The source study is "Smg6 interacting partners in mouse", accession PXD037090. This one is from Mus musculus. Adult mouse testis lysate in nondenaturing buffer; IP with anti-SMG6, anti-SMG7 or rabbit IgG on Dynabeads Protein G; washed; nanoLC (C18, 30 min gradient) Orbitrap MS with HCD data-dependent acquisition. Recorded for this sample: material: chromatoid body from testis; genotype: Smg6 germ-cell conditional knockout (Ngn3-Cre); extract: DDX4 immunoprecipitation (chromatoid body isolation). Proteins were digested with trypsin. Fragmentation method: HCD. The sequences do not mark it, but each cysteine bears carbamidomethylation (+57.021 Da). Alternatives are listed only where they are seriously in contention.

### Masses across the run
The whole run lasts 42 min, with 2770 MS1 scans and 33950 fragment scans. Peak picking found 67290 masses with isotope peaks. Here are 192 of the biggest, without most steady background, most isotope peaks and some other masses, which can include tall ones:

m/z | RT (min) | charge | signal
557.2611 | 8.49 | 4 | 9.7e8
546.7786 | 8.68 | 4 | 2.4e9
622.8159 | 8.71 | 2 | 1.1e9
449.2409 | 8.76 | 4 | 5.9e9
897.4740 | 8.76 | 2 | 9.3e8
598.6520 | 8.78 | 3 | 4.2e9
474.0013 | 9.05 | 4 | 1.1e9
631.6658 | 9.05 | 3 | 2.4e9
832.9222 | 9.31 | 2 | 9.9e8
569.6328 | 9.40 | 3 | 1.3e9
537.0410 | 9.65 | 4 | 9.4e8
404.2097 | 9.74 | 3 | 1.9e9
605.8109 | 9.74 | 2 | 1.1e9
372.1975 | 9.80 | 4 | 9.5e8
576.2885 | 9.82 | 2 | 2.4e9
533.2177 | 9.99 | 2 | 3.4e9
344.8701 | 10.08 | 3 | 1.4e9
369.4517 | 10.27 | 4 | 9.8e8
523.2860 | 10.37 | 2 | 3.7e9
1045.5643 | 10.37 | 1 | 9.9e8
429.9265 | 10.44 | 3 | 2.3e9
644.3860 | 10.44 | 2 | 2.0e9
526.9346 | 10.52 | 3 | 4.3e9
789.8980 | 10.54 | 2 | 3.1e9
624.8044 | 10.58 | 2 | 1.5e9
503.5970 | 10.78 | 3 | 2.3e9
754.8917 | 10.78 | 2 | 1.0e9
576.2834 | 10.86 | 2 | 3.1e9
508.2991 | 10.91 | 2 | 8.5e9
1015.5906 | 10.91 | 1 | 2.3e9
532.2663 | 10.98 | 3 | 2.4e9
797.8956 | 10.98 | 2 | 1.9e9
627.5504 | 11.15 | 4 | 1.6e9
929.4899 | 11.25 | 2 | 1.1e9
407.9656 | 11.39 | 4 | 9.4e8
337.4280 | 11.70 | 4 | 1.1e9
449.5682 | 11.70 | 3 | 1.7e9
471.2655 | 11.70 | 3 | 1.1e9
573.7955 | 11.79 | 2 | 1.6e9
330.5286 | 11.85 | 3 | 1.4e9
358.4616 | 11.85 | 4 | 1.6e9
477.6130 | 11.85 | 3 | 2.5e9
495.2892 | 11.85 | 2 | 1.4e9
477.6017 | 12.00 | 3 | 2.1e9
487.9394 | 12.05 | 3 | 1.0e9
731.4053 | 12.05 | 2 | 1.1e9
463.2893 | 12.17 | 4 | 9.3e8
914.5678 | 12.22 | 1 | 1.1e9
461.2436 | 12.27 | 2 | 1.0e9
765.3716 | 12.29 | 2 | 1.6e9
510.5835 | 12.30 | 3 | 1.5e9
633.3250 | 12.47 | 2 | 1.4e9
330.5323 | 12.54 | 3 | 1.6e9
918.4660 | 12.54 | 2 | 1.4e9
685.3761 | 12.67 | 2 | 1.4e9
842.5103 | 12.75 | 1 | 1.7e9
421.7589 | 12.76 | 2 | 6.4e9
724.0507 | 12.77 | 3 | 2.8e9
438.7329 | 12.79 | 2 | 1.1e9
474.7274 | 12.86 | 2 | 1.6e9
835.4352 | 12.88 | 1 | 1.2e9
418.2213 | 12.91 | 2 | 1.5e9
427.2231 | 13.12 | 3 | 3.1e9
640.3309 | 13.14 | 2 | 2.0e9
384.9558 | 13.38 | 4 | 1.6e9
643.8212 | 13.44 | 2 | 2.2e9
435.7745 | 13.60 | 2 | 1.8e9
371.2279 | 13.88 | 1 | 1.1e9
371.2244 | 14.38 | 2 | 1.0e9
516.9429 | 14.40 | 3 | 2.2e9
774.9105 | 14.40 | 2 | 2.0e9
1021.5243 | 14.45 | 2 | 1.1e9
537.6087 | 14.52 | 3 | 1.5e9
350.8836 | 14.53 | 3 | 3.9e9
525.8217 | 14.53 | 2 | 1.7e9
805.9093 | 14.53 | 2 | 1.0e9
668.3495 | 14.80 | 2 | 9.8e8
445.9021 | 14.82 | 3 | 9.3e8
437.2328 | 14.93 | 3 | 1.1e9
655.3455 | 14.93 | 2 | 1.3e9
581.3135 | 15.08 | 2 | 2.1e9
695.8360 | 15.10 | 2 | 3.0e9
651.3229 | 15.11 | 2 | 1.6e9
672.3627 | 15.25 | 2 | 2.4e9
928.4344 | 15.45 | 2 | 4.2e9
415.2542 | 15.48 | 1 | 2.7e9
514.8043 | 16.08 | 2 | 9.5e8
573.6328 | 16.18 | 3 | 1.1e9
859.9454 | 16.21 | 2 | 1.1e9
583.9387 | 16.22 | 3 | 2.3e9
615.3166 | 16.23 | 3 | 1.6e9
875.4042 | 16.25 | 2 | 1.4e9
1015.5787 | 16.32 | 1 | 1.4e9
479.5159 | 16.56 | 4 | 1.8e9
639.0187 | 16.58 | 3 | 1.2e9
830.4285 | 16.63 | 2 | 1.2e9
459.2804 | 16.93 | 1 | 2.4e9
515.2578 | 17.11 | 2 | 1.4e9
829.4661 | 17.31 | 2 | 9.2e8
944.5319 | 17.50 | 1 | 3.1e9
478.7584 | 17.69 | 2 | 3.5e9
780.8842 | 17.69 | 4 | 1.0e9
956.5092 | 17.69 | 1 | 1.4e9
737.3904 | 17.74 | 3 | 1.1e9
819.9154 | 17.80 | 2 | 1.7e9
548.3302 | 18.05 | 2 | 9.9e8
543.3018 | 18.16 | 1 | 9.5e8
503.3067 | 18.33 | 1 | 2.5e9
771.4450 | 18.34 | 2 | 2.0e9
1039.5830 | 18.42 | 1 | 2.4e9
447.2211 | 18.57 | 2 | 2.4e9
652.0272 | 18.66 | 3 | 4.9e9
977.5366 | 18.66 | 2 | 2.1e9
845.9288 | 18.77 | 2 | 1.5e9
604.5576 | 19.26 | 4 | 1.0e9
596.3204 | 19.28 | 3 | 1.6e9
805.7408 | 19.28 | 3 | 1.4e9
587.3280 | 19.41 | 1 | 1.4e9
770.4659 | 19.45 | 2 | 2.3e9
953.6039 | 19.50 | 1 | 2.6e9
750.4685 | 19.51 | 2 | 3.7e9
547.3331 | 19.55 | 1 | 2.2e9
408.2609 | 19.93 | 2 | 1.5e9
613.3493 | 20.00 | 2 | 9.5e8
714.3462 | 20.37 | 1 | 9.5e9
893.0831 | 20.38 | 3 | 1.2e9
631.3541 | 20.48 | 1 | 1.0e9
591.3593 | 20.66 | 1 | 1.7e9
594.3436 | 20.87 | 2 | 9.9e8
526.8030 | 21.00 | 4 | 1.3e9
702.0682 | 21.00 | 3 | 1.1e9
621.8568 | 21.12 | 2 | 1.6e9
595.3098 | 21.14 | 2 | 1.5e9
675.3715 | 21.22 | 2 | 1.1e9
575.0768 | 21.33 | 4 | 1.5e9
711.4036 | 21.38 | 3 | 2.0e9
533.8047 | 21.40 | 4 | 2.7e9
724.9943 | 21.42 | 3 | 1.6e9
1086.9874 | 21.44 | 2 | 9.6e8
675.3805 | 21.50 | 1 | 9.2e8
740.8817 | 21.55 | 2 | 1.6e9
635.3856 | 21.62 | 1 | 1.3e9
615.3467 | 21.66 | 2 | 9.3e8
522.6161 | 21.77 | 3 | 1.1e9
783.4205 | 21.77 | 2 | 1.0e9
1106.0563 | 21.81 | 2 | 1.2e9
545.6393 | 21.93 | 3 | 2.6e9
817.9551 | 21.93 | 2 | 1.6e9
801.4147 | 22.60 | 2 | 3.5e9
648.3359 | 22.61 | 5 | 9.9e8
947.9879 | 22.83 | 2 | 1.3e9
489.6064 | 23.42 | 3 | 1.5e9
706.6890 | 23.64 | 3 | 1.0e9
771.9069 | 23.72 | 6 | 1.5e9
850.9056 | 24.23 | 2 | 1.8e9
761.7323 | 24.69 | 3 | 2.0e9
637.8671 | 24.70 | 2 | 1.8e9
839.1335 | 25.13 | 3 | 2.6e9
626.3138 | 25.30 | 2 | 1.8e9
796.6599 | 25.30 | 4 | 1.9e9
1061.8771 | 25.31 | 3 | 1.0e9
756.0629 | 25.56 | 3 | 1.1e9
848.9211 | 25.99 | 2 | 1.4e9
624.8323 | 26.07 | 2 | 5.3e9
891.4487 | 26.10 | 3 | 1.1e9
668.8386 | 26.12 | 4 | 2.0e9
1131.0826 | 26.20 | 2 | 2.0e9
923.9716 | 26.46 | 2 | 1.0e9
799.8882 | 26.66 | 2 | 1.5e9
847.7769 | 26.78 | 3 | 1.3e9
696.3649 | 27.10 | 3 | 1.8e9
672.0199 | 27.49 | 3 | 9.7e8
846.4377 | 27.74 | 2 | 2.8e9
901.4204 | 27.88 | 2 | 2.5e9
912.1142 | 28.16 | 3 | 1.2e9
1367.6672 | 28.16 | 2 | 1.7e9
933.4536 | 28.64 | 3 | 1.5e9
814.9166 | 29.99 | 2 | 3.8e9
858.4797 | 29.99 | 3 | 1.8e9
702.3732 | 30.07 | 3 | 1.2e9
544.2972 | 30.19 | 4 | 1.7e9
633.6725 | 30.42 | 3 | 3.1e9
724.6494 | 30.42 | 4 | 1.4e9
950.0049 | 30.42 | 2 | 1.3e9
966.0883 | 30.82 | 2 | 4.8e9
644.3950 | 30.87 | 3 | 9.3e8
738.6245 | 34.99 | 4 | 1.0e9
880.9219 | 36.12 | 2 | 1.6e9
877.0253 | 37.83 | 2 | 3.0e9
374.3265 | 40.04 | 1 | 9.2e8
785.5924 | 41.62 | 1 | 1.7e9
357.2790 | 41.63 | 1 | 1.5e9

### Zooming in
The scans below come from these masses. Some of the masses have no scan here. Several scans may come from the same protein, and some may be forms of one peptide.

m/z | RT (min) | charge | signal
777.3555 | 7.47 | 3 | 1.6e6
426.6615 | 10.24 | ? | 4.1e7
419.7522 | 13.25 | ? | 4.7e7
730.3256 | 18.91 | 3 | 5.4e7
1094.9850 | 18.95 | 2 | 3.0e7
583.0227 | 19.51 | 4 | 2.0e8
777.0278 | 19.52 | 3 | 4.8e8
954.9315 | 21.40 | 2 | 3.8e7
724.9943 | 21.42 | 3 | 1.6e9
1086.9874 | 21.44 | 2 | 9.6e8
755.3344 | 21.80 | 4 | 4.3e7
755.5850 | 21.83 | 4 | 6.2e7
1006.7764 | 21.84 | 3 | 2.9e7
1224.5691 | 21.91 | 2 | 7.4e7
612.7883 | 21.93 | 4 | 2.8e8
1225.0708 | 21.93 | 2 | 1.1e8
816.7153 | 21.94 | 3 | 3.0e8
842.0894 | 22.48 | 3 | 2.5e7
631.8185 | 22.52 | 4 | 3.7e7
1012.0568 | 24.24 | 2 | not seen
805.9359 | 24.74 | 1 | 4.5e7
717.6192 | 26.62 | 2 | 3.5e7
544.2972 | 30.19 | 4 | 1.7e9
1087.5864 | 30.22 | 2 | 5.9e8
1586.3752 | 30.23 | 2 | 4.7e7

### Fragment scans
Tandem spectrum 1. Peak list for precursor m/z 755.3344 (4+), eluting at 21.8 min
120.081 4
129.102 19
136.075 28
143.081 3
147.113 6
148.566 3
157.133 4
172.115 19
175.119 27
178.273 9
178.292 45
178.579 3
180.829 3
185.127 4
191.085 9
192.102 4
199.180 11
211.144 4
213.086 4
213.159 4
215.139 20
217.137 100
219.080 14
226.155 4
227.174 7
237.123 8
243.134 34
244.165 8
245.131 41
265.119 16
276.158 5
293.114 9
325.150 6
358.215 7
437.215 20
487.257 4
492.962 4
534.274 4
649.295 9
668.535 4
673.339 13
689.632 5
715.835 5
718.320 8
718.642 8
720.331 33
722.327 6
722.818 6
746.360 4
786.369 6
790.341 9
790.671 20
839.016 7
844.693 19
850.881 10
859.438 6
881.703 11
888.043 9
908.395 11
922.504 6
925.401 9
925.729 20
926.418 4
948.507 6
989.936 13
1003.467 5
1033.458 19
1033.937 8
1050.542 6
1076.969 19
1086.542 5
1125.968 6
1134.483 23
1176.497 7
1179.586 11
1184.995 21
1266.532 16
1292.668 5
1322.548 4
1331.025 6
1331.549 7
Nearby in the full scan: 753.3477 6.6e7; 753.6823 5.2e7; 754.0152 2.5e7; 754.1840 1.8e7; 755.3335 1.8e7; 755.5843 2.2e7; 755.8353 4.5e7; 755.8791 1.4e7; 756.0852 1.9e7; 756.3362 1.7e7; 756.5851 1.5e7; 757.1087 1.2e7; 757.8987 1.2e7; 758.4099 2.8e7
Peak labels:
ion	m/z
y1	175.119
y3	437.215
y5	649.295
y5^2+	325.150
y6	720.331
y12^2+	722.327
y13^2+	786.369
y14^2+	850.881
y15^2+	908.395
y16^2+	989.936
y17^2+	1033.458
y18^2+	1076.969
y18^3+	718.320
y19^2+	1134.483
y20^2+	1184.995
y20^3+	790.341
y21^2+	1266.532
y21^3+	844.693
y23^3+	925.401
b2	245.131
b3	358.215
b4	487.257
b20^3+	790.671
y19-NH3^2+	1125.968
y22-NH3^2+	1322.548
b20-H2O^2+	1176.497
a2	217.137
int(LL-CO)	199.180
int(PD)	213.086
int(LE-CO)	215.139
int(LL)	227.174
int(YT-CO)	237.123
int(LE)	243.134
int(YT)	265.119
int(EY)	293.114
immonium F	120.081
immonium Y	136.075
y23^3+ 13C	925.729
First choice: MLLEYTDSSYDEKRYTMGDAPDFDR
ID confidence: 0.99
Source protein: Glutathione S-transferase Mu 1 (Gstm1, P10649)

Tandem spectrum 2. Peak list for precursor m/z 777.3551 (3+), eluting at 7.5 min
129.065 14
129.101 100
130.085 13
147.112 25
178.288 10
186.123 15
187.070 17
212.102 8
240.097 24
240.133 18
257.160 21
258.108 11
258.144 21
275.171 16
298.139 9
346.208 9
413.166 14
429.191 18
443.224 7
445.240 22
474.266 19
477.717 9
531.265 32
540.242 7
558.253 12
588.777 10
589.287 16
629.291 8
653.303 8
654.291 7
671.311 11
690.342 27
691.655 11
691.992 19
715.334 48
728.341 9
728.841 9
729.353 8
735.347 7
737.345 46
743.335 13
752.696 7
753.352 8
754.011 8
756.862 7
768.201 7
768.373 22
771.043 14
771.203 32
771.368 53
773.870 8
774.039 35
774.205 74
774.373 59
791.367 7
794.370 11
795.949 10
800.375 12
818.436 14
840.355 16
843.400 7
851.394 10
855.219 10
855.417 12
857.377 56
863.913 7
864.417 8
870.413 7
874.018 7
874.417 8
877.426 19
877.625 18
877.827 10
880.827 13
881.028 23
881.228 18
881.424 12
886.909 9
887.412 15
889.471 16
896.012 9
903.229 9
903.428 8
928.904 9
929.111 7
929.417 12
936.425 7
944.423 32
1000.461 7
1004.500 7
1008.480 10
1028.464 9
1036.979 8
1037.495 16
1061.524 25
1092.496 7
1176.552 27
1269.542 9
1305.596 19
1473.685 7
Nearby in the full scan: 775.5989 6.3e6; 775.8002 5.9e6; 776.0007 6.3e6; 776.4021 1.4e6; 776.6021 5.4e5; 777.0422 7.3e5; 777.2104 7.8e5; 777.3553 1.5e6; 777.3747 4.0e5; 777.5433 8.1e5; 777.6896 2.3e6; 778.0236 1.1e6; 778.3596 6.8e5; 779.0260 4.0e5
Peak labels:
ion	m/z
y1	147.112
y2	275.171
y3	346.208
y4	474.266
y6	690.342
y7	818.436
y8	889.471
y8^2+	445.240
y9	1004.500
y10	1061.524
y10^2+	531.265
b2	187.070
b3	258.108
b5	443.224
b6	558.253
b7	629.291
b8	743.335
b9	857.377
b9^2+	429.191
b10^2+	477.717
y1-H2O	129.101
y1-NH3	130.085
y2-H2O	257.160
y2-NH3	258.144
y14-NH3^2+	728.341
b3-H2O	240.097
b6-H2O	540.242
b9-NH3	840.355
a8	715.334
int(PAE)	298.139
y14-NH3^2+ 13C	728.841
First choice: ADAGKDANNPAENGDAKTDQAQK isolated at M+1
ID confidence: 0.90

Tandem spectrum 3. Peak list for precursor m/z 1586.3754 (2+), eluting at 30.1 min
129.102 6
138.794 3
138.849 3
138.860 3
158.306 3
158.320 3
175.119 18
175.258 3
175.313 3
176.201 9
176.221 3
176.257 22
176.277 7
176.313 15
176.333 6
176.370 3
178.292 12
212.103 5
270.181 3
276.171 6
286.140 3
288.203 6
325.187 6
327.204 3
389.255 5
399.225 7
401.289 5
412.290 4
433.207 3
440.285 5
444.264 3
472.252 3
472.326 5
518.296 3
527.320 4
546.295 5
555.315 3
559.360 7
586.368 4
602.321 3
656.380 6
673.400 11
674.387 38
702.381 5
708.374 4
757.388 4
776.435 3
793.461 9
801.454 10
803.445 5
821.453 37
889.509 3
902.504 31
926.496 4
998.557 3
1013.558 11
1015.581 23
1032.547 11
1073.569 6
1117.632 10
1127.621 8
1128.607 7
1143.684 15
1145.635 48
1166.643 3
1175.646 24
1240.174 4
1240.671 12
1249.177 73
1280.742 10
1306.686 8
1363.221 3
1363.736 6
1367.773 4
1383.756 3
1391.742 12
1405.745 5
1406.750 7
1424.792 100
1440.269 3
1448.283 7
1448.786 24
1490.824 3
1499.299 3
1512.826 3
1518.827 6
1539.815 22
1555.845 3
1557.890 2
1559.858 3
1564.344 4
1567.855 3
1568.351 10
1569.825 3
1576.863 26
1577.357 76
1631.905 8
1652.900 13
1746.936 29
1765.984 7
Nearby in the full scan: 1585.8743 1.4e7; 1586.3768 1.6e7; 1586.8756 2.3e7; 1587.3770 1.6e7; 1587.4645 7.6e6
Peak labels:
ion	m/z
y1	175.119
y2	288.203
y3	401.289
y4	472.326
y5	586.368
y6	673.400
y7	801.454
y8	902.504
y9	1015.581
y10	1143.684
y11	1280.742
y12	1367.773
y13	1424.792
y14	1539.815
y15	1652.900
y16	1765.984
y18^2+	1013.558
y21^2+	1175.646
y22^2+	1249.177
y23^2+	1306.686
y24^2+	1363.221
y25^2+	1391.742
y26^2+	1448.283
b2	276.171
b3	389.255
b5	559.360
b6	674.387
b7	821.453
b9	1032.547
b10	1145.635
b12	1405.745
b13	1518.827
b14	1631.905
b15	1746.936
y9-NH3	998.557
y21-H2O^2+	1166.643
y22-H2O^2+	1240.174
b6-H2O	656.380
b7-H2O	803.445
b10-H2O	1127.621
b10-NH3	1128.607
b22-H2O^2+	1240.671
a7	793.461
a10	1117.632
precursor-H2O^2+	1576.863
precursor-NH3^2+	1577.357
int(PN)	212.103
int(GLD)	286.140
int(PNL)	325.187
int(LGLD)	399.225
int(KLGL)	412.290
int(GLDF)	433.207
int(FPNL)	472.252
int(PYLID)	602.321
b12 13C	1406.750
y26^2+ 13C	1448.786
First choice: FKLGLDFPNLPYLIDGSHKITQSNAILR isolated at M+1
ID confidence: 0.99
Source protein: Glutathione S-transferase Mu 1 (Gstm1, P10649) (or a close relative)

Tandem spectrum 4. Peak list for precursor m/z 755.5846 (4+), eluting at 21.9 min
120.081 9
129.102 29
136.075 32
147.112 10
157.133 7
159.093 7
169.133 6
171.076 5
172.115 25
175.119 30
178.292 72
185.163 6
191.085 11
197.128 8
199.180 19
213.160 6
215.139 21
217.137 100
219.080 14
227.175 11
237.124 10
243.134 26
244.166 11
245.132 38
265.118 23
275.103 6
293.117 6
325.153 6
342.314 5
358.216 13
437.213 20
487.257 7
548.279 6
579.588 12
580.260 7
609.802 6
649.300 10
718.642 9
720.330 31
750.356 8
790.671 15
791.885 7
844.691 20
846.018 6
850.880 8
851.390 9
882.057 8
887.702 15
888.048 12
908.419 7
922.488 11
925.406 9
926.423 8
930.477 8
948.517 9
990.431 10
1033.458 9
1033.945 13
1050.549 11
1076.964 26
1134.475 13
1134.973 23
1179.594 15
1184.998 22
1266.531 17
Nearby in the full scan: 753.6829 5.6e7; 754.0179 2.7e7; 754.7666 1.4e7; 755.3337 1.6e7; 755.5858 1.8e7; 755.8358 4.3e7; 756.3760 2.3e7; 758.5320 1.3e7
Peak labels:
ion	m/z
y1	175.119
y3	437.213
y5	649.300
y5^2+	325.153
y6	720.330
y14^2+	850.880
y17^2+	1033.458
y18^2+	1076.964
y19^2+	1134.475
y20^2+	1184.998
y21^2+	1266.531
y21^3+	844.691
y22^3+	887.702
y23^3+	925.406
b2	245.132
b3	358.216
b4	487.257
b20^3+	790.671
a2	217.137
int(LL-CO)	199.180
int(LE-CO)	215.139
int(LL)	227.175
int(YT-CO)	237.124
int(LE)	243.134
int(YT)	265.118
immonium F	120.081
immonium Y	136.075
y19^2+ 13C	1134.973
First choice: MLLEYTDSSYDEKRYTMGDAPDFDR isolated at M+1
ID confidence: 0.99
Source protein: Glutathione S-transferase Mu 1 (Gstm1, P10649)

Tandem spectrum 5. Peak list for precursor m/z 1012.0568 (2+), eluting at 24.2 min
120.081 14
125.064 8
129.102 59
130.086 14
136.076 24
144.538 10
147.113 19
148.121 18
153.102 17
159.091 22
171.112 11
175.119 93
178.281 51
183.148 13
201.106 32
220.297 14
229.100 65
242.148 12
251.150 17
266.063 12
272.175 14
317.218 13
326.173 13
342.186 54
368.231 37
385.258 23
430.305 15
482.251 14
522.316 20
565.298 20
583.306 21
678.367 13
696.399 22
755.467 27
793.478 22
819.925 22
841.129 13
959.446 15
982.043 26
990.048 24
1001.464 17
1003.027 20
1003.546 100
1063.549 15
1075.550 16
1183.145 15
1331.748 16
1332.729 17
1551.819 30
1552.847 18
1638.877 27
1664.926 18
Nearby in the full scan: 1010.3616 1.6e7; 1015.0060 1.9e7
Peak labels:
ion	m/z
y1	175.119
y3	385.258
y4	522.316
y7	793.478
b2	229.100
b3	342.186
b14	1638.877
b14^2+	819.925
y3-NH3	368.231
y11-NH3	1331.748
y13-NH3	1551.819
y14-NH3	1664.926
a2	201.106
precursor-NH3^2+	1003.546
int(LG)	171.112
immonium Y	136.076
immonium W	159.091
First choice: PMILGYWNVRGLTHPIR
ID confidence: 0.90
Source protein: Glutathione S-transferase Mu 1 (Gstm1, P10649)

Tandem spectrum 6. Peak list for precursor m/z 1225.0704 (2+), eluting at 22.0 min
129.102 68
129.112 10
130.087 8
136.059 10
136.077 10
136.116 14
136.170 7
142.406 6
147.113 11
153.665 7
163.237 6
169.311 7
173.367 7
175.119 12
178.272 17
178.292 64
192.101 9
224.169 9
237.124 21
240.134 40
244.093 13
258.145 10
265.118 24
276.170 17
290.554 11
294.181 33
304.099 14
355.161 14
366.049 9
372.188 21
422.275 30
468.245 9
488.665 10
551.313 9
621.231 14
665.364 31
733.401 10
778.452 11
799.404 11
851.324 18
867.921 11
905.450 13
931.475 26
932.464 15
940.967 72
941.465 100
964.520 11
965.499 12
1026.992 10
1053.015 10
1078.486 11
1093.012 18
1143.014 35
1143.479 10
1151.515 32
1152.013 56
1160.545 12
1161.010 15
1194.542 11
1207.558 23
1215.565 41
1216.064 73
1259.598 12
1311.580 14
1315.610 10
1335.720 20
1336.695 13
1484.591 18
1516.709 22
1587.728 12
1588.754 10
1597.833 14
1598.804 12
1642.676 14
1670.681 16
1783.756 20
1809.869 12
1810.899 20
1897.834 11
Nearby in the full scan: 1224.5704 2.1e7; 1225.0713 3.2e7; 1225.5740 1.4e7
Peak labels:
ion	m/z
y1	147.113
y2	294.181
y3	422.275
y4	551.313
y5	665.364
y6	778.452
y7	964.520
y10	1335.720
y12	1597.833
y12^2+	799.404
y14	1809.869
y14^2+	905.450
y15^2+	940.967
y17^2+	1026.992
y19^2+	1143.014
b2	265.118
b8	851.324
b13	1484.591
b14	1670.681
b15	1783.756
b16	1897.834
b19^2+	1151.515
y1-H2O	129.102
y1-NH3	130.087
y2-H2O	276.170
y15-NH3^2+	932.464
b6-H2O	621.231
a2	237.124
precursor-H2O^2+	1215.565
precursor-NH3^2+	1216.064
int(EK-H2O)	240.134
int(NE)	244.093
int(EK)	258.145
int(NEK)	372.188
immonium R	129.112
immonium Y	136.077
y15^2+ 13C	941.465
b19^2+ 13C	1152.013
First choice: YTMGDAPDFDRSQWLNEKFK isolated at M+1
ID confidence: 0.99
Source protein: Glutathione S-transferase Mu 1 (Gstm1, P10649)

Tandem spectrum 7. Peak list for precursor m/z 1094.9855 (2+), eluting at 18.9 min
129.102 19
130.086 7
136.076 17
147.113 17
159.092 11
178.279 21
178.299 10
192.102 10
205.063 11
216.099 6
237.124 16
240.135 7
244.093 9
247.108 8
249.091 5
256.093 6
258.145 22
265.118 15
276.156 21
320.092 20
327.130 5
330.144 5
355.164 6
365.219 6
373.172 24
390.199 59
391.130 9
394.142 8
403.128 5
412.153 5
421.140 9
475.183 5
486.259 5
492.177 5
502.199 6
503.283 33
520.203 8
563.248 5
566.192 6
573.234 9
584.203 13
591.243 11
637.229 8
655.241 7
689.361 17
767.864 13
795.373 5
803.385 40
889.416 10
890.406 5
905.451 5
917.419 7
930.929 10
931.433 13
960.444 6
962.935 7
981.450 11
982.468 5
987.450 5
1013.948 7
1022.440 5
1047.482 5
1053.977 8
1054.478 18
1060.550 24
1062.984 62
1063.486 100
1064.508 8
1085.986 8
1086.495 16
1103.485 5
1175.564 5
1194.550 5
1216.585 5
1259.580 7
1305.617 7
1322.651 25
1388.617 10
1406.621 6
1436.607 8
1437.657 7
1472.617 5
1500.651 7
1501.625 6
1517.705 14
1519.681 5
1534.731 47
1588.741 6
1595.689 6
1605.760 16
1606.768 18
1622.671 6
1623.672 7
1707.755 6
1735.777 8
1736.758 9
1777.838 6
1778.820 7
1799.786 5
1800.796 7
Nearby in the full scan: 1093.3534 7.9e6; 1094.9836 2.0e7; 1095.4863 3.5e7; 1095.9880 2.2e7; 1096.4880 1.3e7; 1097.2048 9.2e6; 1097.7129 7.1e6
Peak labels:
ion	m/z
y1	147.113
y2	276.156
y3	390.199
y4	503.283
y5	689.361
y8	1060.550
y9	1175.564
y10	1322.651
y11	1437.657
y12	1534.731
y12^2+	767.864
y13	1605.760
y13^2+	803.385
y15	1777.838
y15^2+	889.416
y16^2+	962.935
b2	265.118
b3	412.153
b5	584.203
b6	655.241
b15	1799.786
y1-H2O	129.102
y1-NH3	130.086
y2-H2O	258.145
y3-NH3	373.172
y4-NH3	486.259
y10-NH3	1305.617
y12-NH3	1517.705
y13-NH3	1588.741
y16-CH4SO^2+	930.929
b2-H2O	247.108
b3-H2O	394.142
b5-CH4SO	520.203
b5-H2O	566.192
b6-CH4SO	591.243
b6-H2O	637.229
b13-CH4SO	1436.607
b15-CH4SO	1735.777
a2	237.124
precursor-CH4SO^2+	1062.984
precursor-H2O^2+	1085.986
int(M[Oxidation]G)	205.063
int(SQ)	216.099
int(NE)	244.093
int(TM[Oxidation])	249.091
int(M[Oxidation]GD)	320.092
int(M[Oxidation]GDA)	391.130
int(TM[Oxidation]GD)	421.140
int(PDFD)	475.183
immonium Y	136.076
immonium W	159.092
y16-CH4SO^2+ 13C	931.433
precursor-CH4SO^2+ 13C	1063.486
precursor-H2O^2+ 13C	1086.495
y13 13C	1606.768
b15 13C	1800.796
First choice: YTM[Oxidation]GDAPDFDRSQWLNEK
ID confidence: 0.99
Source protein: Glutathione S-transferase Mu 1 (Gstm1, P10649)

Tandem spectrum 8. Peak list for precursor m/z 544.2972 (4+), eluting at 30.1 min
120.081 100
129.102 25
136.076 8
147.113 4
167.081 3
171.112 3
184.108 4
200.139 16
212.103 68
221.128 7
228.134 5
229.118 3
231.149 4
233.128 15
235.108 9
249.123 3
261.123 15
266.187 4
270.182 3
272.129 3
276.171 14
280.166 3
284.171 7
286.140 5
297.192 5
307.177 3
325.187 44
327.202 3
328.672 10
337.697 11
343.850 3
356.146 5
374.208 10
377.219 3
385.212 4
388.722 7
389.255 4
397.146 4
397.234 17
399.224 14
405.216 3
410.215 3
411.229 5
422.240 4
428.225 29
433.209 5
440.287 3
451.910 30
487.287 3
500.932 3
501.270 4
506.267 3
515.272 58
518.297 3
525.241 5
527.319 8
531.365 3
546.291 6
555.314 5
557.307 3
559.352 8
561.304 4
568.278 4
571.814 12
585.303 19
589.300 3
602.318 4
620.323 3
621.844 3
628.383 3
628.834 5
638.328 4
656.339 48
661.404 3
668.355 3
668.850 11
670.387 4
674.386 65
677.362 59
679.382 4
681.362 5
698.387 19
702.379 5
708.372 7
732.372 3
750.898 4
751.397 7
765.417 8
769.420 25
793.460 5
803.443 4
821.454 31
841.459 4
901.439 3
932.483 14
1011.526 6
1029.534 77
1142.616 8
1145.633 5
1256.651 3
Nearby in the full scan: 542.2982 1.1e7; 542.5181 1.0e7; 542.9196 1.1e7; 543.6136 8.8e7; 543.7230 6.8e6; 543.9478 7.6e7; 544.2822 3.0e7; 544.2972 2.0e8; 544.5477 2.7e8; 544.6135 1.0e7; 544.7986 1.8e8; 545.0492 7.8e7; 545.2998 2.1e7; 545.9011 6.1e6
Peak labels:
ion	m/z
y1	147.113
y2	284.171
y4	428.225
y5^2+	272.129
y6	656.339
y6^2+	328.672
y7	769.420
y7^2+	385.212
y8	932.483
y9	1029.534
y9^2+	515.272
y9^3+	343.850
y10	1142.616
y10^2+	571.814
y11	1256.651
y11^2+	628.834
y12^2+	677.362
y12^3+	451.910
y13^2+	750.898
y13^3+	500.932
b2	276.171
b3	389.255
b6	674.386
b6^2+	337.697
b7	821.454
b7^2+	411.229
b10	1145.633
b11^2+	621.844
y1-H2O	129.102
y4-H2O	410.215
y5-H2O	525.241
y6-H2O	638.328
y9-H2O	1011.526
y9-H2O^2+	506.267
y11-NH3^2+	620.323
y12-H2O^2+	668.355
y12-NH3^2+	668.850
b7-H2O	803.443
a7	793.460
int(LG)	171.112
int(PN-CO)	184.108
int(NL-CO)	200.139
int(PN)	212.103
int(NL)	228.134
int(LD)	229.118
int(PY-CO)	233.128
int(PY)	261.123
int(GLD)	286.140
int(PNL)	325.187
int(LPY)	374.208
int(DGSH)	397.146
int(LGLD)	399.224
int(PNLP)	422.240
int(GLDF)	433.209
int(LPYL)	487.287
int(PNLPY)	585.303
int(PYLID)	602.318
int(PNLPYL)	698.387
immonium F	120.081
immonium Y	136.076
y13^3+ 13C	501.270
y13^2+ 13C	751.397
First choice: FKLGLDFPNLPYLIDGSHK
ID confidence: 0.99
Source protein: Glutathione S-transferase Mu 1 (Gstm1, P10649) (or a close relative)

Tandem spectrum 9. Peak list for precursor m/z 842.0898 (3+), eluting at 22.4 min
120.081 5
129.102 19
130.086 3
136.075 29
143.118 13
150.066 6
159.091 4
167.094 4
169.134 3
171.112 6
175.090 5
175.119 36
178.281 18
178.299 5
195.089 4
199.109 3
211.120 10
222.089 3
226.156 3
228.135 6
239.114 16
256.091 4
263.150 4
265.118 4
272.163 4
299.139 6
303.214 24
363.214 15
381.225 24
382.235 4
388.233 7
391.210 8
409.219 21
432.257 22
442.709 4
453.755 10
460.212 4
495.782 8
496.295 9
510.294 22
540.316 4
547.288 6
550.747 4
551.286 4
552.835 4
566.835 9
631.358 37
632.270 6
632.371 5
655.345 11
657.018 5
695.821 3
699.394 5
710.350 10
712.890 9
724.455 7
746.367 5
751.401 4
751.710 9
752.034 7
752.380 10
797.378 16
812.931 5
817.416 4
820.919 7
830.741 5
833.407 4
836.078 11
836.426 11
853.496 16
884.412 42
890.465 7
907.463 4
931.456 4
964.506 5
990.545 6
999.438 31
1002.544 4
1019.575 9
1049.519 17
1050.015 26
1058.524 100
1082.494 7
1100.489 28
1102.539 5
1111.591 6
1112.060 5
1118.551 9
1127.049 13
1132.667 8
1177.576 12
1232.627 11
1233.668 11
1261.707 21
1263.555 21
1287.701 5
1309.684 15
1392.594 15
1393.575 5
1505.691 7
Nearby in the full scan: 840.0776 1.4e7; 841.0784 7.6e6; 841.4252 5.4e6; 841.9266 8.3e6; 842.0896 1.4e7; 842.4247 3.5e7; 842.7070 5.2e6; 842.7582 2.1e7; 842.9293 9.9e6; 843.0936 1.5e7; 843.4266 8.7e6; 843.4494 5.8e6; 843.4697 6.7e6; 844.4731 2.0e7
Peak labels:
ion	m/z
y1	175.119
y2	303.214
y3	432.257
y4	547.288
y5	710.350
y6	797.378
y7	884.412
y7^2+	442.709
y8	999.438
y9	1100.489
y9^2+	550.747
y10	1263.555
y11	1392.594
y12	1505.691
y17^2+	1058.524
y18^2+	1127.049
y19^2+	1177.576
b2	171.112
b3	272.163
b4	409.219
b7^2+	388.233
b8^2+	453.755
b9	1019.575
b9^2+	510.294
b10	1132.667
b10^2+	566.835
b11	1261.707
b11^2+	631.358
b12^2+	712.890
b14^2+	820.919
y17-H2O^2+	1049.519
y17-NH3^2+	1050.015
y18-NH3^2+	1118.551
b4-H2O	391.210
a2	143.118
a4	381.225
precursor-H2O^3+	836.078
int(TH-CO)	211.120
int(TH)	239.114
int(YT)	265.118
int(PIRMLL)	724.455
immonium Y	136.075
First choice: GLTHPIRMLLEYTDSSYDEKR
ID confidence: 0.99
Source protein: Glutathione S-transferase Mu 1 (Gstm1, P10649)

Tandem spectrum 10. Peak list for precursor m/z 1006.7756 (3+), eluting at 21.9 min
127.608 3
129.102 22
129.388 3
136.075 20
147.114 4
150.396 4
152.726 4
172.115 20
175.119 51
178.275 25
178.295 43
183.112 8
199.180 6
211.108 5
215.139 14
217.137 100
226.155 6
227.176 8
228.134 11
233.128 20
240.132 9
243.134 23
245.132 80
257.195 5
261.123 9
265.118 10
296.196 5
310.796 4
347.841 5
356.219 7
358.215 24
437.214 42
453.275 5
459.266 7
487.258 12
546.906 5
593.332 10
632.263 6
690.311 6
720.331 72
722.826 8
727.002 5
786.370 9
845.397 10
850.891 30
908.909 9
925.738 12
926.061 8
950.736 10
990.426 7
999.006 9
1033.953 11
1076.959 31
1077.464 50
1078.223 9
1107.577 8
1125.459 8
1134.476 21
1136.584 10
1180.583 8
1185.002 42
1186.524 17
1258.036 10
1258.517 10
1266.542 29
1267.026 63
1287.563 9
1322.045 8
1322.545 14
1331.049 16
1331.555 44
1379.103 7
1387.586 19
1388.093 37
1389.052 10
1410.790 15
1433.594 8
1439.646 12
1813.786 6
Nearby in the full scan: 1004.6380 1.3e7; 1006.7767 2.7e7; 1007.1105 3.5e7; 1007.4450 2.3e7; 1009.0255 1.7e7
The same neutral mass as scan 1, at another charge and at about the same time. Shared peaks include scan 1's y3, y6, y13^2+, y14^2+, y18^2+, y19^2+, y20^2+ and y21^2+.
Peak labels:
ion	m/z
y1	175.119
y3	437.214
y6	720.331
y13^2+	786.370
y14^2+	850.891
y18^2+	1076.959
y19^2+	1134.476
y20^2+	1185.002
y21^2+	1266.542
y22^2+	1331.049
y23^2+	1387.586
b2	245.132
b3	358.215
b4	487.258
y5-NH3	632.263
y22-H2O^2+	1322.045
y22-NH3^2+	1322.545
a2	217.137
a4	459.266
int(LL-CO)	199.180
int(LE-CO)	215.139
int(LL)	227.176
int(LE)	243.134
int(YT)	265.118
int(LLE)	356.219
immonium Y	136.075
y18^2+ 13C	1077.464
y22^2+ 13C	1331.555
y23^2+ 13C	1388.093
First choice: MLLEYTDSSYDEKRYTMGDAPDFDR
ID confidence: 0.90
Source protein: Glutathione S-transferase Mu 1 (Gstm1, P10649)

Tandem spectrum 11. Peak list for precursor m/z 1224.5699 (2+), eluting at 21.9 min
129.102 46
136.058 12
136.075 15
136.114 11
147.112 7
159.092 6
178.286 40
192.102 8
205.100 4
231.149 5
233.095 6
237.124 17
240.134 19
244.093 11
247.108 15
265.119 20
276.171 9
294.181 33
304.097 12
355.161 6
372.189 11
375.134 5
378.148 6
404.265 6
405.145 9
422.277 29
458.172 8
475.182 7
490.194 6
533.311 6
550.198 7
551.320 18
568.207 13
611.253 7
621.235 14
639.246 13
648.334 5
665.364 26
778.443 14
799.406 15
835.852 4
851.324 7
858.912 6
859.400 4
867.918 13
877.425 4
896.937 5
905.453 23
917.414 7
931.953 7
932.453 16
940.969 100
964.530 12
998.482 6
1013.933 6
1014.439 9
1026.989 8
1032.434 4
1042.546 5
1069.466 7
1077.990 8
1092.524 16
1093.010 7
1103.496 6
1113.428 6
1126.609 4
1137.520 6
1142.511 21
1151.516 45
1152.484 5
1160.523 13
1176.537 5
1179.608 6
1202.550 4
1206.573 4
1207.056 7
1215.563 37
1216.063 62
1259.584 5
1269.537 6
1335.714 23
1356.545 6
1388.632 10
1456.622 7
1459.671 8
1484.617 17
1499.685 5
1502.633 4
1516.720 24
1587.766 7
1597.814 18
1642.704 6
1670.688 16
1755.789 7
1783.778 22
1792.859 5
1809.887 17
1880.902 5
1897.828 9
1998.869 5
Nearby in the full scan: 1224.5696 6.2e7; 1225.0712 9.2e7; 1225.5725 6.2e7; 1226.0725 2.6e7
Compared with scan 7, the neutral mass is about 259.17 Da heavier. Shared peaks include that scan's b2 and y1. Moved by the same mass, divided by the ion's charge: scan 7's y16^2+ to 1092.524 (y18^2+ here).
Peak labels:
ion	m/z
y1	147.112
y2	294.181
y3	422.277
y4	551.320
y5	665.364
y6	778.443
y7	964.530
y9	1179.608
y10	1335.714
y12	1597.814
y12^2+	799.406
y14	1809.887
y14^2+	905.453
y15	1880.902
y15^2+	940.969
y16^2+	998.482
y17^2+	1026.989
y18^2+	1092.524
b2	265.119
b5	568.207
b6	639.246
b8	851.324
b10	1113.428
b11	1269.537
b12	1356.545
b13	1484.617
b14	1670.688
b14^2+	835.852
b15	1783.778
b16	1897.828
b17^2+	1013.933
b18^2+	1077.990
b19^2+	1151.516
y1-H2O	129.102
y2-H2O	276.171
y3-H2O	404.265
y4-H2O	533.311
y5-NH3	648.334
y14-NH3	1792.859
y14-NH3^2+	896.937
y15-H2O^2+	931.953
y15-NH3^2+	932.453
b2-H2O	247.108
b3-H2O	378.148
b5-H2O	550.198
b6-H2O	621.235
b18-NH3^2+	1069.466
b19-H2O^2+	1142.511
a2	237.124
a6	611.253
a13	1456.622
a14	1642.704
a15	1755.789
precursor-H2O^2+	1215.563
precursor-NH3^2+	1216.063
int(TM-CO)	205.100
int(TM)	233.095
int(NE)	244.093
int(MGD)	304.097
int(NEK)	372.189
int(MGDA)	375.134
int(TMGD)	405.145
int(PDFD)	475.182
immonium Y	136.075
immonium W	159.092
b17^2+ 13C	1014.439
First choice: YTMGDAPDFDRSQWLNEKFK
ID confidence: 0.99
Source protein: Glutathione S-transferase Mu 1 (Gstm1, P10649)

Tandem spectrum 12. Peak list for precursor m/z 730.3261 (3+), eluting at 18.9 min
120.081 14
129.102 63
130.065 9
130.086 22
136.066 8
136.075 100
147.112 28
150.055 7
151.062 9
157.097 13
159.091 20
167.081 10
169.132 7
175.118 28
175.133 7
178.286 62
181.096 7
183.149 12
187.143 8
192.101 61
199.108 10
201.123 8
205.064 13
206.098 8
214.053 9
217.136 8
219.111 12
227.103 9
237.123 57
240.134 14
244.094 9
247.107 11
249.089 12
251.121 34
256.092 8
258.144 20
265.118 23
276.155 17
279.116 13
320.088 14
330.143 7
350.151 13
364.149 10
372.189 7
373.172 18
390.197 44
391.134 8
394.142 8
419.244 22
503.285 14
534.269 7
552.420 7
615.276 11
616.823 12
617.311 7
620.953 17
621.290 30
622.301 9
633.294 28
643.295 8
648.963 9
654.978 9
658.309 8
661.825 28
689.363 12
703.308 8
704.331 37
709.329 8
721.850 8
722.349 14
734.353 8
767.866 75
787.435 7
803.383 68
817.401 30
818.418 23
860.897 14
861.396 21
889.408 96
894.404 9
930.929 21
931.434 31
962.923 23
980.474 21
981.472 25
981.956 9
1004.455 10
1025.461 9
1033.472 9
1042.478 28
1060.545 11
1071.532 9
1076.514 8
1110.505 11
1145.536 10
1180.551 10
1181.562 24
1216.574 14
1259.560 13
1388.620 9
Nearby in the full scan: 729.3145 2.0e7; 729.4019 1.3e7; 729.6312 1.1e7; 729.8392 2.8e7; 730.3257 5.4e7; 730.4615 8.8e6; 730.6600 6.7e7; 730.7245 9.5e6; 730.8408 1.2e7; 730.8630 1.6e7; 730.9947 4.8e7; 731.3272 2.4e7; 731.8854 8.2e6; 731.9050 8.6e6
Same neutral mass as scan 7, in a different charge state and at about the same time. Shared peaks include scan 7's y3, y4, y5, y8, y12^2+, y13^2+, y15^2+ and y16^2+.
Peak labels:
ion	m/z
y1	147.112
y2	276.155
y3	390.197
y4	503.285
y5	689.363
y8	1060.545
y10^2+	661.825
y12^2+	767.866
y13^2+	803.383
y14^2+	860.897
y15^2+	889.408
y16^2+	962.923
b2	265.118
y1-H2O	129.102
y1-NH3	130.086
y2-H2O	258.144
y3-H2O	372.189
y3-NH3	373.172
y16-CH4SO^2+	930.929
b2-H2O	247.107
b3-H2O	394.142
a2	237.123
int(GDA)	244.094
int(M[Oxidation]GD)	320.088
immonium F	120.081
immonium Y	136.075
immonium W	159.091
y14^2+ 13C	861.396
y16-CH4SO^2+ 13C	931.434
First choice: YTM[Oxidation]GDAPDFDRSQWLNEK
ID confidence: 0.99
Source protein: Glutathione S-transferase Mu 1 (Gstm1, P10649)
Probable second peptide in the scan: MFAEYLASENQR, charge 2, m/z 729.84; its peaks: y1 175.118, b2 279.116, b3 350.151, y5 633.294, y6 704.331, y8 980.474, y10 1180.551

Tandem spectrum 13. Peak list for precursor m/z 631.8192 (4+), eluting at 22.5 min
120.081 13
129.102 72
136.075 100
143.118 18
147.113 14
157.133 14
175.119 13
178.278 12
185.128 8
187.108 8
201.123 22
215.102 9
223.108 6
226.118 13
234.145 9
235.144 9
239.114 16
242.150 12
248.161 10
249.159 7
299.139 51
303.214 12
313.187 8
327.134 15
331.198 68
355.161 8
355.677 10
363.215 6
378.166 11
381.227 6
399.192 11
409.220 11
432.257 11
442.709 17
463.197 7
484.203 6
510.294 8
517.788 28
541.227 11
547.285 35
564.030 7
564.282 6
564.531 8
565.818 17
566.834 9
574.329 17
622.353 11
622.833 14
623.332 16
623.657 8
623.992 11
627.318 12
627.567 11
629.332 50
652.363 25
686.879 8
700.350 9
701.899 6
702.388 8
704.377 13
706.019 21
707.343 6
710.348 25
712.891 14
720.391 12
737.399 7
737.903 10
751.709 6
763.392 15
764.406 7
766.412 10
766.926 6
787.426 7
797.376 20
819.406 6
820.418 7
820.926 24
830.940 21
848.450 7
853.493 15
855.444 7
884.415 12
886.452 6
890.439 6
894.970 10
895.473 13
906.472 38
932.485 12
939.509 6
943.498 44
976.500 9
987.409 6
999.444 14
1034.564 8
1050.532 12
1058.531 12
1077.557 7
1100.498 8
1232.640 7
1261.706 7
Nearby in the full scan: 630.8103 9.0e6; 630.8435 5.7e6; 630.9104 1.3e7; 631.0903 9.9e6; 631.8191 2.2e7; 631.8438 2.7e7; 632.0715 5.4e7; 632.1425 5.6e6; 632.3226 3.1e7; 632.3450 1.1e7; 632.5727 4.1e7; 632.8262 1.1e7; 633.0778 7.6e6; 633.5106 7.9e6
The same neutral mass as scan 9, at another charge and at about the same time. Recurring here: scan 9's y4, y5, y6, y7, y7^2+, y8, y9 and y17^2+.
Peak labels:
ion	m/z
y1	175.119
y2	303.214
y3	432.257
y4	547.285
y5	710.348
y5^2+	355.677
y6	797.376
y6^2+	399.192
y7	884.415
y7^2+	442.709
y8	999.444
y9	1100.498
y17^2+	1058.531
y17^3+	706.019
y18^3+	751.709
y18^4+	564.030
b4	409.220
b9^2+	510.294
b10^2+	566.834
b11	1261.706
b12^2+	712.891
b14^2+	820.926
b11-H2O^2+	622.353
b12-NH3^2+	704.377
b15-H2O^2+	855.444
a2	143.118
a4	381.227
precursor-H2O^4+	627.318
precursor-NH3^4+	627.567
immonium Y	136.075
y18^4+ 13C	564.282
y18^4+ 13C2	564.531
First choice: GLTHPIRMLLEYTDSSYDEKR
ID confidence: 0.99
Source protein: Glutathione S-transferase Mu 1 (Gstm1, P10649)

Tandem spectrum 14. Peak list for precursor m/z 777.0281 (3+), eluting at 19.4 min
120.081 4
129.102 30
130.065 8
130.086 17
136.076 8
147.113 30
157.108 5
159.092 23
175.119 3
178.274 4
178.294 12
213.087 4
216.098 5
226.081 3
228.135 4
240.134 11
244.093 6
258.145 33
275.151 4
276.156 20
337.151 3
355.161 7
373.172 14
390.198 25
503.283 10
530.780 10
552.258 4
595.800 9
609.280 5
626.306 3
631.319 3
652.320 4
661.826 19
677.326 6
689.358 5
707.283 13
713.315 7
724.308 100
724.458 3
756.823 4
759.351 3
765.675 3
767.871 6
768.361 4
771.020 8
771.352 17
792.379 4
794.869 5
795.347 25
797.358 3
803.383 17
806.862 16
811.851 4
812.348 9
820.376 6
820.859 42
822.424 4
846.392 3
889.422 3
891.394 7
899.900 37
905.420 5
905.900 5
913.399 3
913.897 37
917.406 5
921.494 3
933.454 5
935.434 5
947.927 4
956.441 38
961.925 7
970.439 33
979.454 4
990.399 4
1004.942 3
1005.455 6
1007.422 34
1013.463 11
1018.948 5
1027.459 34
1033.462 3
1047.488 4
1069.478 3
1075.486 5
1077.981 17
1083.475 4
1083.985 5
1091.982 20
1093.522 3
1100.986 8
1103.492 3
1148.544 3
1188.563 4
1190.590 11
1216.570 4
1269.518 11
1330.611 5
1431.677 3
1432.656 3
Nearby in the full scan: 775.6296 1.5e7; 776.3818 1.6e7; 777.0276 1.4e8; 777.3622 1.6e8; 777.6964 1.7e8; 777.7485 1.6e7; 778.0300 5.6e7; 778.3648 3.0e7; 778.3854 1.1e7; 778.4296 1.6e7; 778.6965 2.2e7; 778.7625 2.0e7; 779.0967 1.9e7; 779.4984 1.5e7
Against scan 12, this peptide measures about 140.11 Da heavier. Shared peaks include scan 12's y1, y2, y3, y4, y5, y10^2+, y12^2+ and y13^2+.
Peak labels:
ion	m/z
y1	147.113
y2	276.156
y3	390.198
y4	503.283
y5	689.358
y8^2+	530.780
y10^2+	661.826
y12^2+	767.871
y13^2+	803.383
y17^2+	1005.455
b4	552.258
b5	609.280
b6	724.308
b7	795.347
b9	1007.422
b11	1269.518
b12^2+	713.315
b13^2+	756.823
b14^2+	820.859
b15^2+	913.897
b16^2+	970.439
b17^2+	1027.459
b18^2+	1091.982
y1-H2O	129.102
y1-NH3	130.086
y2-H2O	258.145
y3-NH3	373.172
y12-NH3^2+	759.351
y13-NH3^2+	794.869
y18-H2O^2+	1077.981
b6-NH3	707.283
b9-NH3	990.399
b14-H2O^2+	811.851
b14-NH3^2+	812.348
b16-NH3^2+	961.925
b17-NH3^2+	1018.948
b18-NH3^2+	1083.475
precursor-H2O^3+	771.020
precursor-NH3^3+	771.352
int(PD)	213.087
int(SQ)	216.098
int(NE-H2O)	226.081
int(LN)	228.135
int(NE)	244.093
immonium F	120.081
immonium Y	136.076
immonium W	159.092
b18-NH3^2+ 13C	1083.985
First choice: RYTMGDAPDFDRSQWLNEK
ID confidence: 0.99
Source protein: Glutathione S-transferase Mu 1 (Gstm1, P10649)

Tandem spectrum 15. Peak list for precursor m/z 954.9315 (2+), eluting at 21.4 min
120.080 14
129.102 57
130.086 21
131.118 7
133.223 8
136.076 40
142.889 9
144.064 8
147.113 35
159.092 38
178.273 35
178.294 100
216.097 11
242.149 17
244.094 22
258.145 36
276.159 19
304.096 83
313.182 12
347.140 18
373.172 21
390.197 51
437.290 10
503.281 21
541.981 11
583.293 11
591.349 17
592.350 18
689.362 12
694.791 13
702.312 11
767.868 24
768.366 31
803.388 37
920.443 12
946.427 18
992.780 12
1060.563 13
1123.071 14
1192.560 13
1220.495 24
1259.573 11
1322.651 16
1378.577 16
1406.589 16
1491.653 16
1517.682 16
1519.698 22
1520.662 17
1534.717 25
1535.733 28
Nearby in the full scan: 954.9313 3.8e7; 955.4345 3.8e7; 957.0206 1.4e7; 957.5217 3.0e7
Compared with scan 14, this peptide measures about 420.21 Da lighter. The peaks in common include scan 14's y1, y2, y3, y4, y5, y12^2+ and y13^2+. Shifted by that mass: scan 14's b6 to 304.096 (b3 here).
Peak labels:
ion	m/z
y1	147.113
y2	276.159
y3	390.197
y4	503.281
y5	689.362
y8	1060.563
y10	1322.651
y12	1534.717
y12^2+	767.868
y13^2+	803.388
b3	304.096
b11	1220.495
b12	1406.589
y1-H2O	129.102
y1-NH3	130.086
y2-H2O	258.145
y3-NH3	373.172
y12-NH3	1517.682
b12-H2O^2+	694.791
a12	1378.577
precursor-NH3^2+	946.427
int(SQ)	216.097
int(NE)	244.094
immonium F	120.080
immonium W	159.092
y12^2+ 13C	768.366
y12 13C	1535.733
First choice: MGDAPDFDRSQWLNEK
ID confidence: 0.99
Source protein: Glutathione S-transferase Mu 1 (Gstm1, P10649)

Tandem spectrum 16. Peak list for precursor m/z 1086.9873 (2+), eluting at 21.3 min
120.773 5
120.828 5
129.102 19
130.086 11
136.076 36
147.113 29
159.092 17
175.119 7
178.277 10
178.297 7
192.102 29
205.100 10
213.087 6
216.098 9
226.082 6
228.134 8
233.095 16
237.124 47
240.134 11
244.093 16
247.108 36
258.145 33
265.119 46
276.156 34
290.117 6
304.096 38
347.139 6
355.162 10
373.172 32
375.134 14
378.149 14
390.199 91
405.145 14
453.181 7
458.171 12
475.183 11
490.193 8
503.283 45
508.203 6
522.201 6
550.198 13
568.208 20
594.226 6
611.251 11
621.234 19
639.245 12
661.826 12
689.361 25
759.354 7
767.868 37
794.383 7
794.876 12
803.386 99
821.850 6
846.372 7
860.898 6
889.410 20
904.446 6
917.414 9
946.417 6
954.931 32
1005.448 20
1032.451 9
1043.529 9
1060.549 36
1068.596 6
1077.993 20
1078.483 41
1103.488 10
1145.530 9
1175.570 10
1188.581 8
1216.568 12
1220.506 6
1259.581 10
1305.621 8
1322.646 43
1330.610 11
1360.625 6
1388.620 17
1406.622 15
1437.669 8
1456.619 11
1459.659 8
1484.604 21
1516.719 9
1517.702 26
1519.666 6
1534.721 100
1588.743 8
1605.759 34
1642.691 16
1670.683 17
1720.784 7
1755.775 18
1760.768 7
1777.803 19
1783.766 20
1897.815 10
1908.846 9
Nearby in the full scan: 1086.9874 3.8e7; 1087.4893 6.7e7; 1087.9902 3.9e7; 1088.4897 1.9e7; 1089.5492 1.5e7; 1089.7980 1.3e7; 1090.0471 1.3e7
Against scan 7, the neutral mass is about 16.00 Da lighter. The peaks in common include that scan's y10, y11, y12, y12^2+, y13, y13^2+, y15 and y15^2+. Shifted by that mass, divided by the ion's charge: that scan's b5 to 568.208, b6 to 639.245, b15 to 1783.766, y16^2+ to 954.931.
Peak labels:
ion	m/z
y1	147.113
y2	276.156
y3	390.199
y4	503.283
y5	689.361
y7	904.446
y8	1060.549
y9	1175.570
y10	1322.646
y10^2+	661.826
y11	1437.669
y12	1534.721
y12^2+	767.868
y13	1605.759
y13^2+	803.386
y14	1720.784
y14^2+	860.898
y15	1777.803
y15^2+	889.410
y16	1908.846
y16^2+	954.931
y17^2+	1005.448
b2	265.119
b4	453.181
b5	568.208
b6	639.245
b13	1484.604
b14	1670.683
b15	1783.766
b16	1897.815
y1-H2O	129.102
y1-NH3	130.086
y2-H2O	258.145
y3-NH3	373.172
y8-NH3	1043.529
y10-NH3	1305.621
y12-H2O	1516.719
y12-NH3	1517.702
y12-NH3^2+	759.354
y13-NH3	1588.743
y13-H2O^2+	794.383
y13-NH3^2+	794.876
y15-NH3	1760.768
y16-NH3^2+	946.417
b2-H2O	247.108
b3-H2O	378.149
b5-H2O	550.198
b6-H2O	621.234
a2	237.124
a6	611.251
a13	1456.619
a14	1642.691
a15	1755.775
precursor-H2O^2+	1077.993
precursor-NH3^2+	1078.483
int(TM-CO)	205.100
int(PD)	213.087
int(SQ)	216.098
int(NE-H2O)	226.082
int(LN)	228.134
int(TM)	233.095
int(NE)	244.093
int(TMG)	290.117
int(MGD)	304.096
int(MGDA)	375.134
int(TMGD)	405.145
int(PDFD)	475.183
immonium Y	136.076
immonium W	159.092
First choice: YTMGDAPDFDRSQWLNEK
ID confidence: 0.99
Source protein: Glutathione S-transferase Mu 1 (Gstm1, P10649)

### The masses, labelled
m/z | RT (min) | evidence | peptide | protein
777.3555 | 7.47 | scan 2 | ADAGKDANNPAENGDAKTDQAQK isolated at M+1 | -
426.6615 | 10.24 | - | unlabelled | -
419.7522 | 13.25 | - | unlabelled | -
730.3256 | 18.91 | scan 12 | YTM[Oxidation]GDAPDFDRSQWLNEK | Gstm1
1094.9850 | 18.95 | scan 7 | YTM[Oxidation]GDAPDFDRSQWLNEK | Gstm1
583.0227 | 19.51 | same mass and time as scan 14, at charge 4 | RYTMGDAPDFDRSQWLNEK | Gstm1
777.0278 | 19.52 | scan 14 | RYTMGDAPDFDRSQWLNEK | Gstm1
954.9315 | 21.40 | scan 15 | MGDAPDFDRSQWLNEK | Gstm1
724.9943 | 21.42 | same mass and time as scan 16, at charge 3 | YTMGDAPDFDRSQWLNEK | Gstm1
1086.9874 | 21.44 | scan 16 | YTMGDAPDFDRSQWLNEK | Gstm1
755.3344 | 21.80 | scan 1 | MLLEYTDSSYDEKRYTMGDAPDFDR | Gstm1
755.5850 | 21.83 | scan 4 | MLLEYTDSSYDEKRYTMGDAPDFDR isolated at M+1 | Gstm1
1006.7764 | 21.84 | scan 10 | MLLEYTDSSYDEKRYTMGDAPDFDR | Gstm1
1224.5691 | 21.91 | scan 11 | YTMGDAPDFDRSQWLNEKFK | Gstm1
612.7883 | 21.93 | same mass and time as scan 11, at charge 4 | YTMGDAPDFDRSQWLNEKFK | Gstm1
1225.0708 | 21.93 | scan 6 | YTMGDAPDFDRSQWLNEKFK isolated at M+1 | Gstm1
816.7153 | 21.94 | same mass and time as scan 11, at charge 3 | YTMGDAPDFDRSQWLNEKFK | Gstm1
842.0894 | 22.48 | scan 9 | GLTHPIRMLLEYTDSSYDEKR | Gstm1
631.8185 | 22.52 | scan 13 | GLTHPIRMLLEYTDSSYDEKR | Gstm1
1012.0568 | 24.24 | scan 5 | PMILGYWNVRGLTHPIR | Gstm1
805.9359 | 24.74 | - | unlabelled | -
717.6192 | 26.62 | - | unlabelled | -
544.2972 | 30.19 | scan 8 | FKLGLDFPNLPYLIDGSHK | Gstm1 (or a close relative)
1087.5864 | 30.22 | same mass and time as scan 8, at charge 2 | FKLGLDFPNLPYLIDGSHK | Gstm1 (or a close relative)
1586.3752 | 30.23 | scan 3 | FKLGLDFPNLPYLIDGSHKITQSNAILR isolated at M+1 | Gstm1 (or a close relative)

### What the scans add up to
- Scans 1, 3, 4, 5, 6, 7, 8, 9, 10, 11, 12, 13, 14, 15 and 16: 9 peptides of Glutathione S-transferase Mu 1 (Gstm1, P10649). These scans cover residues 2-78 of its 218 residues. 2 of the peptides could also come from a close relative.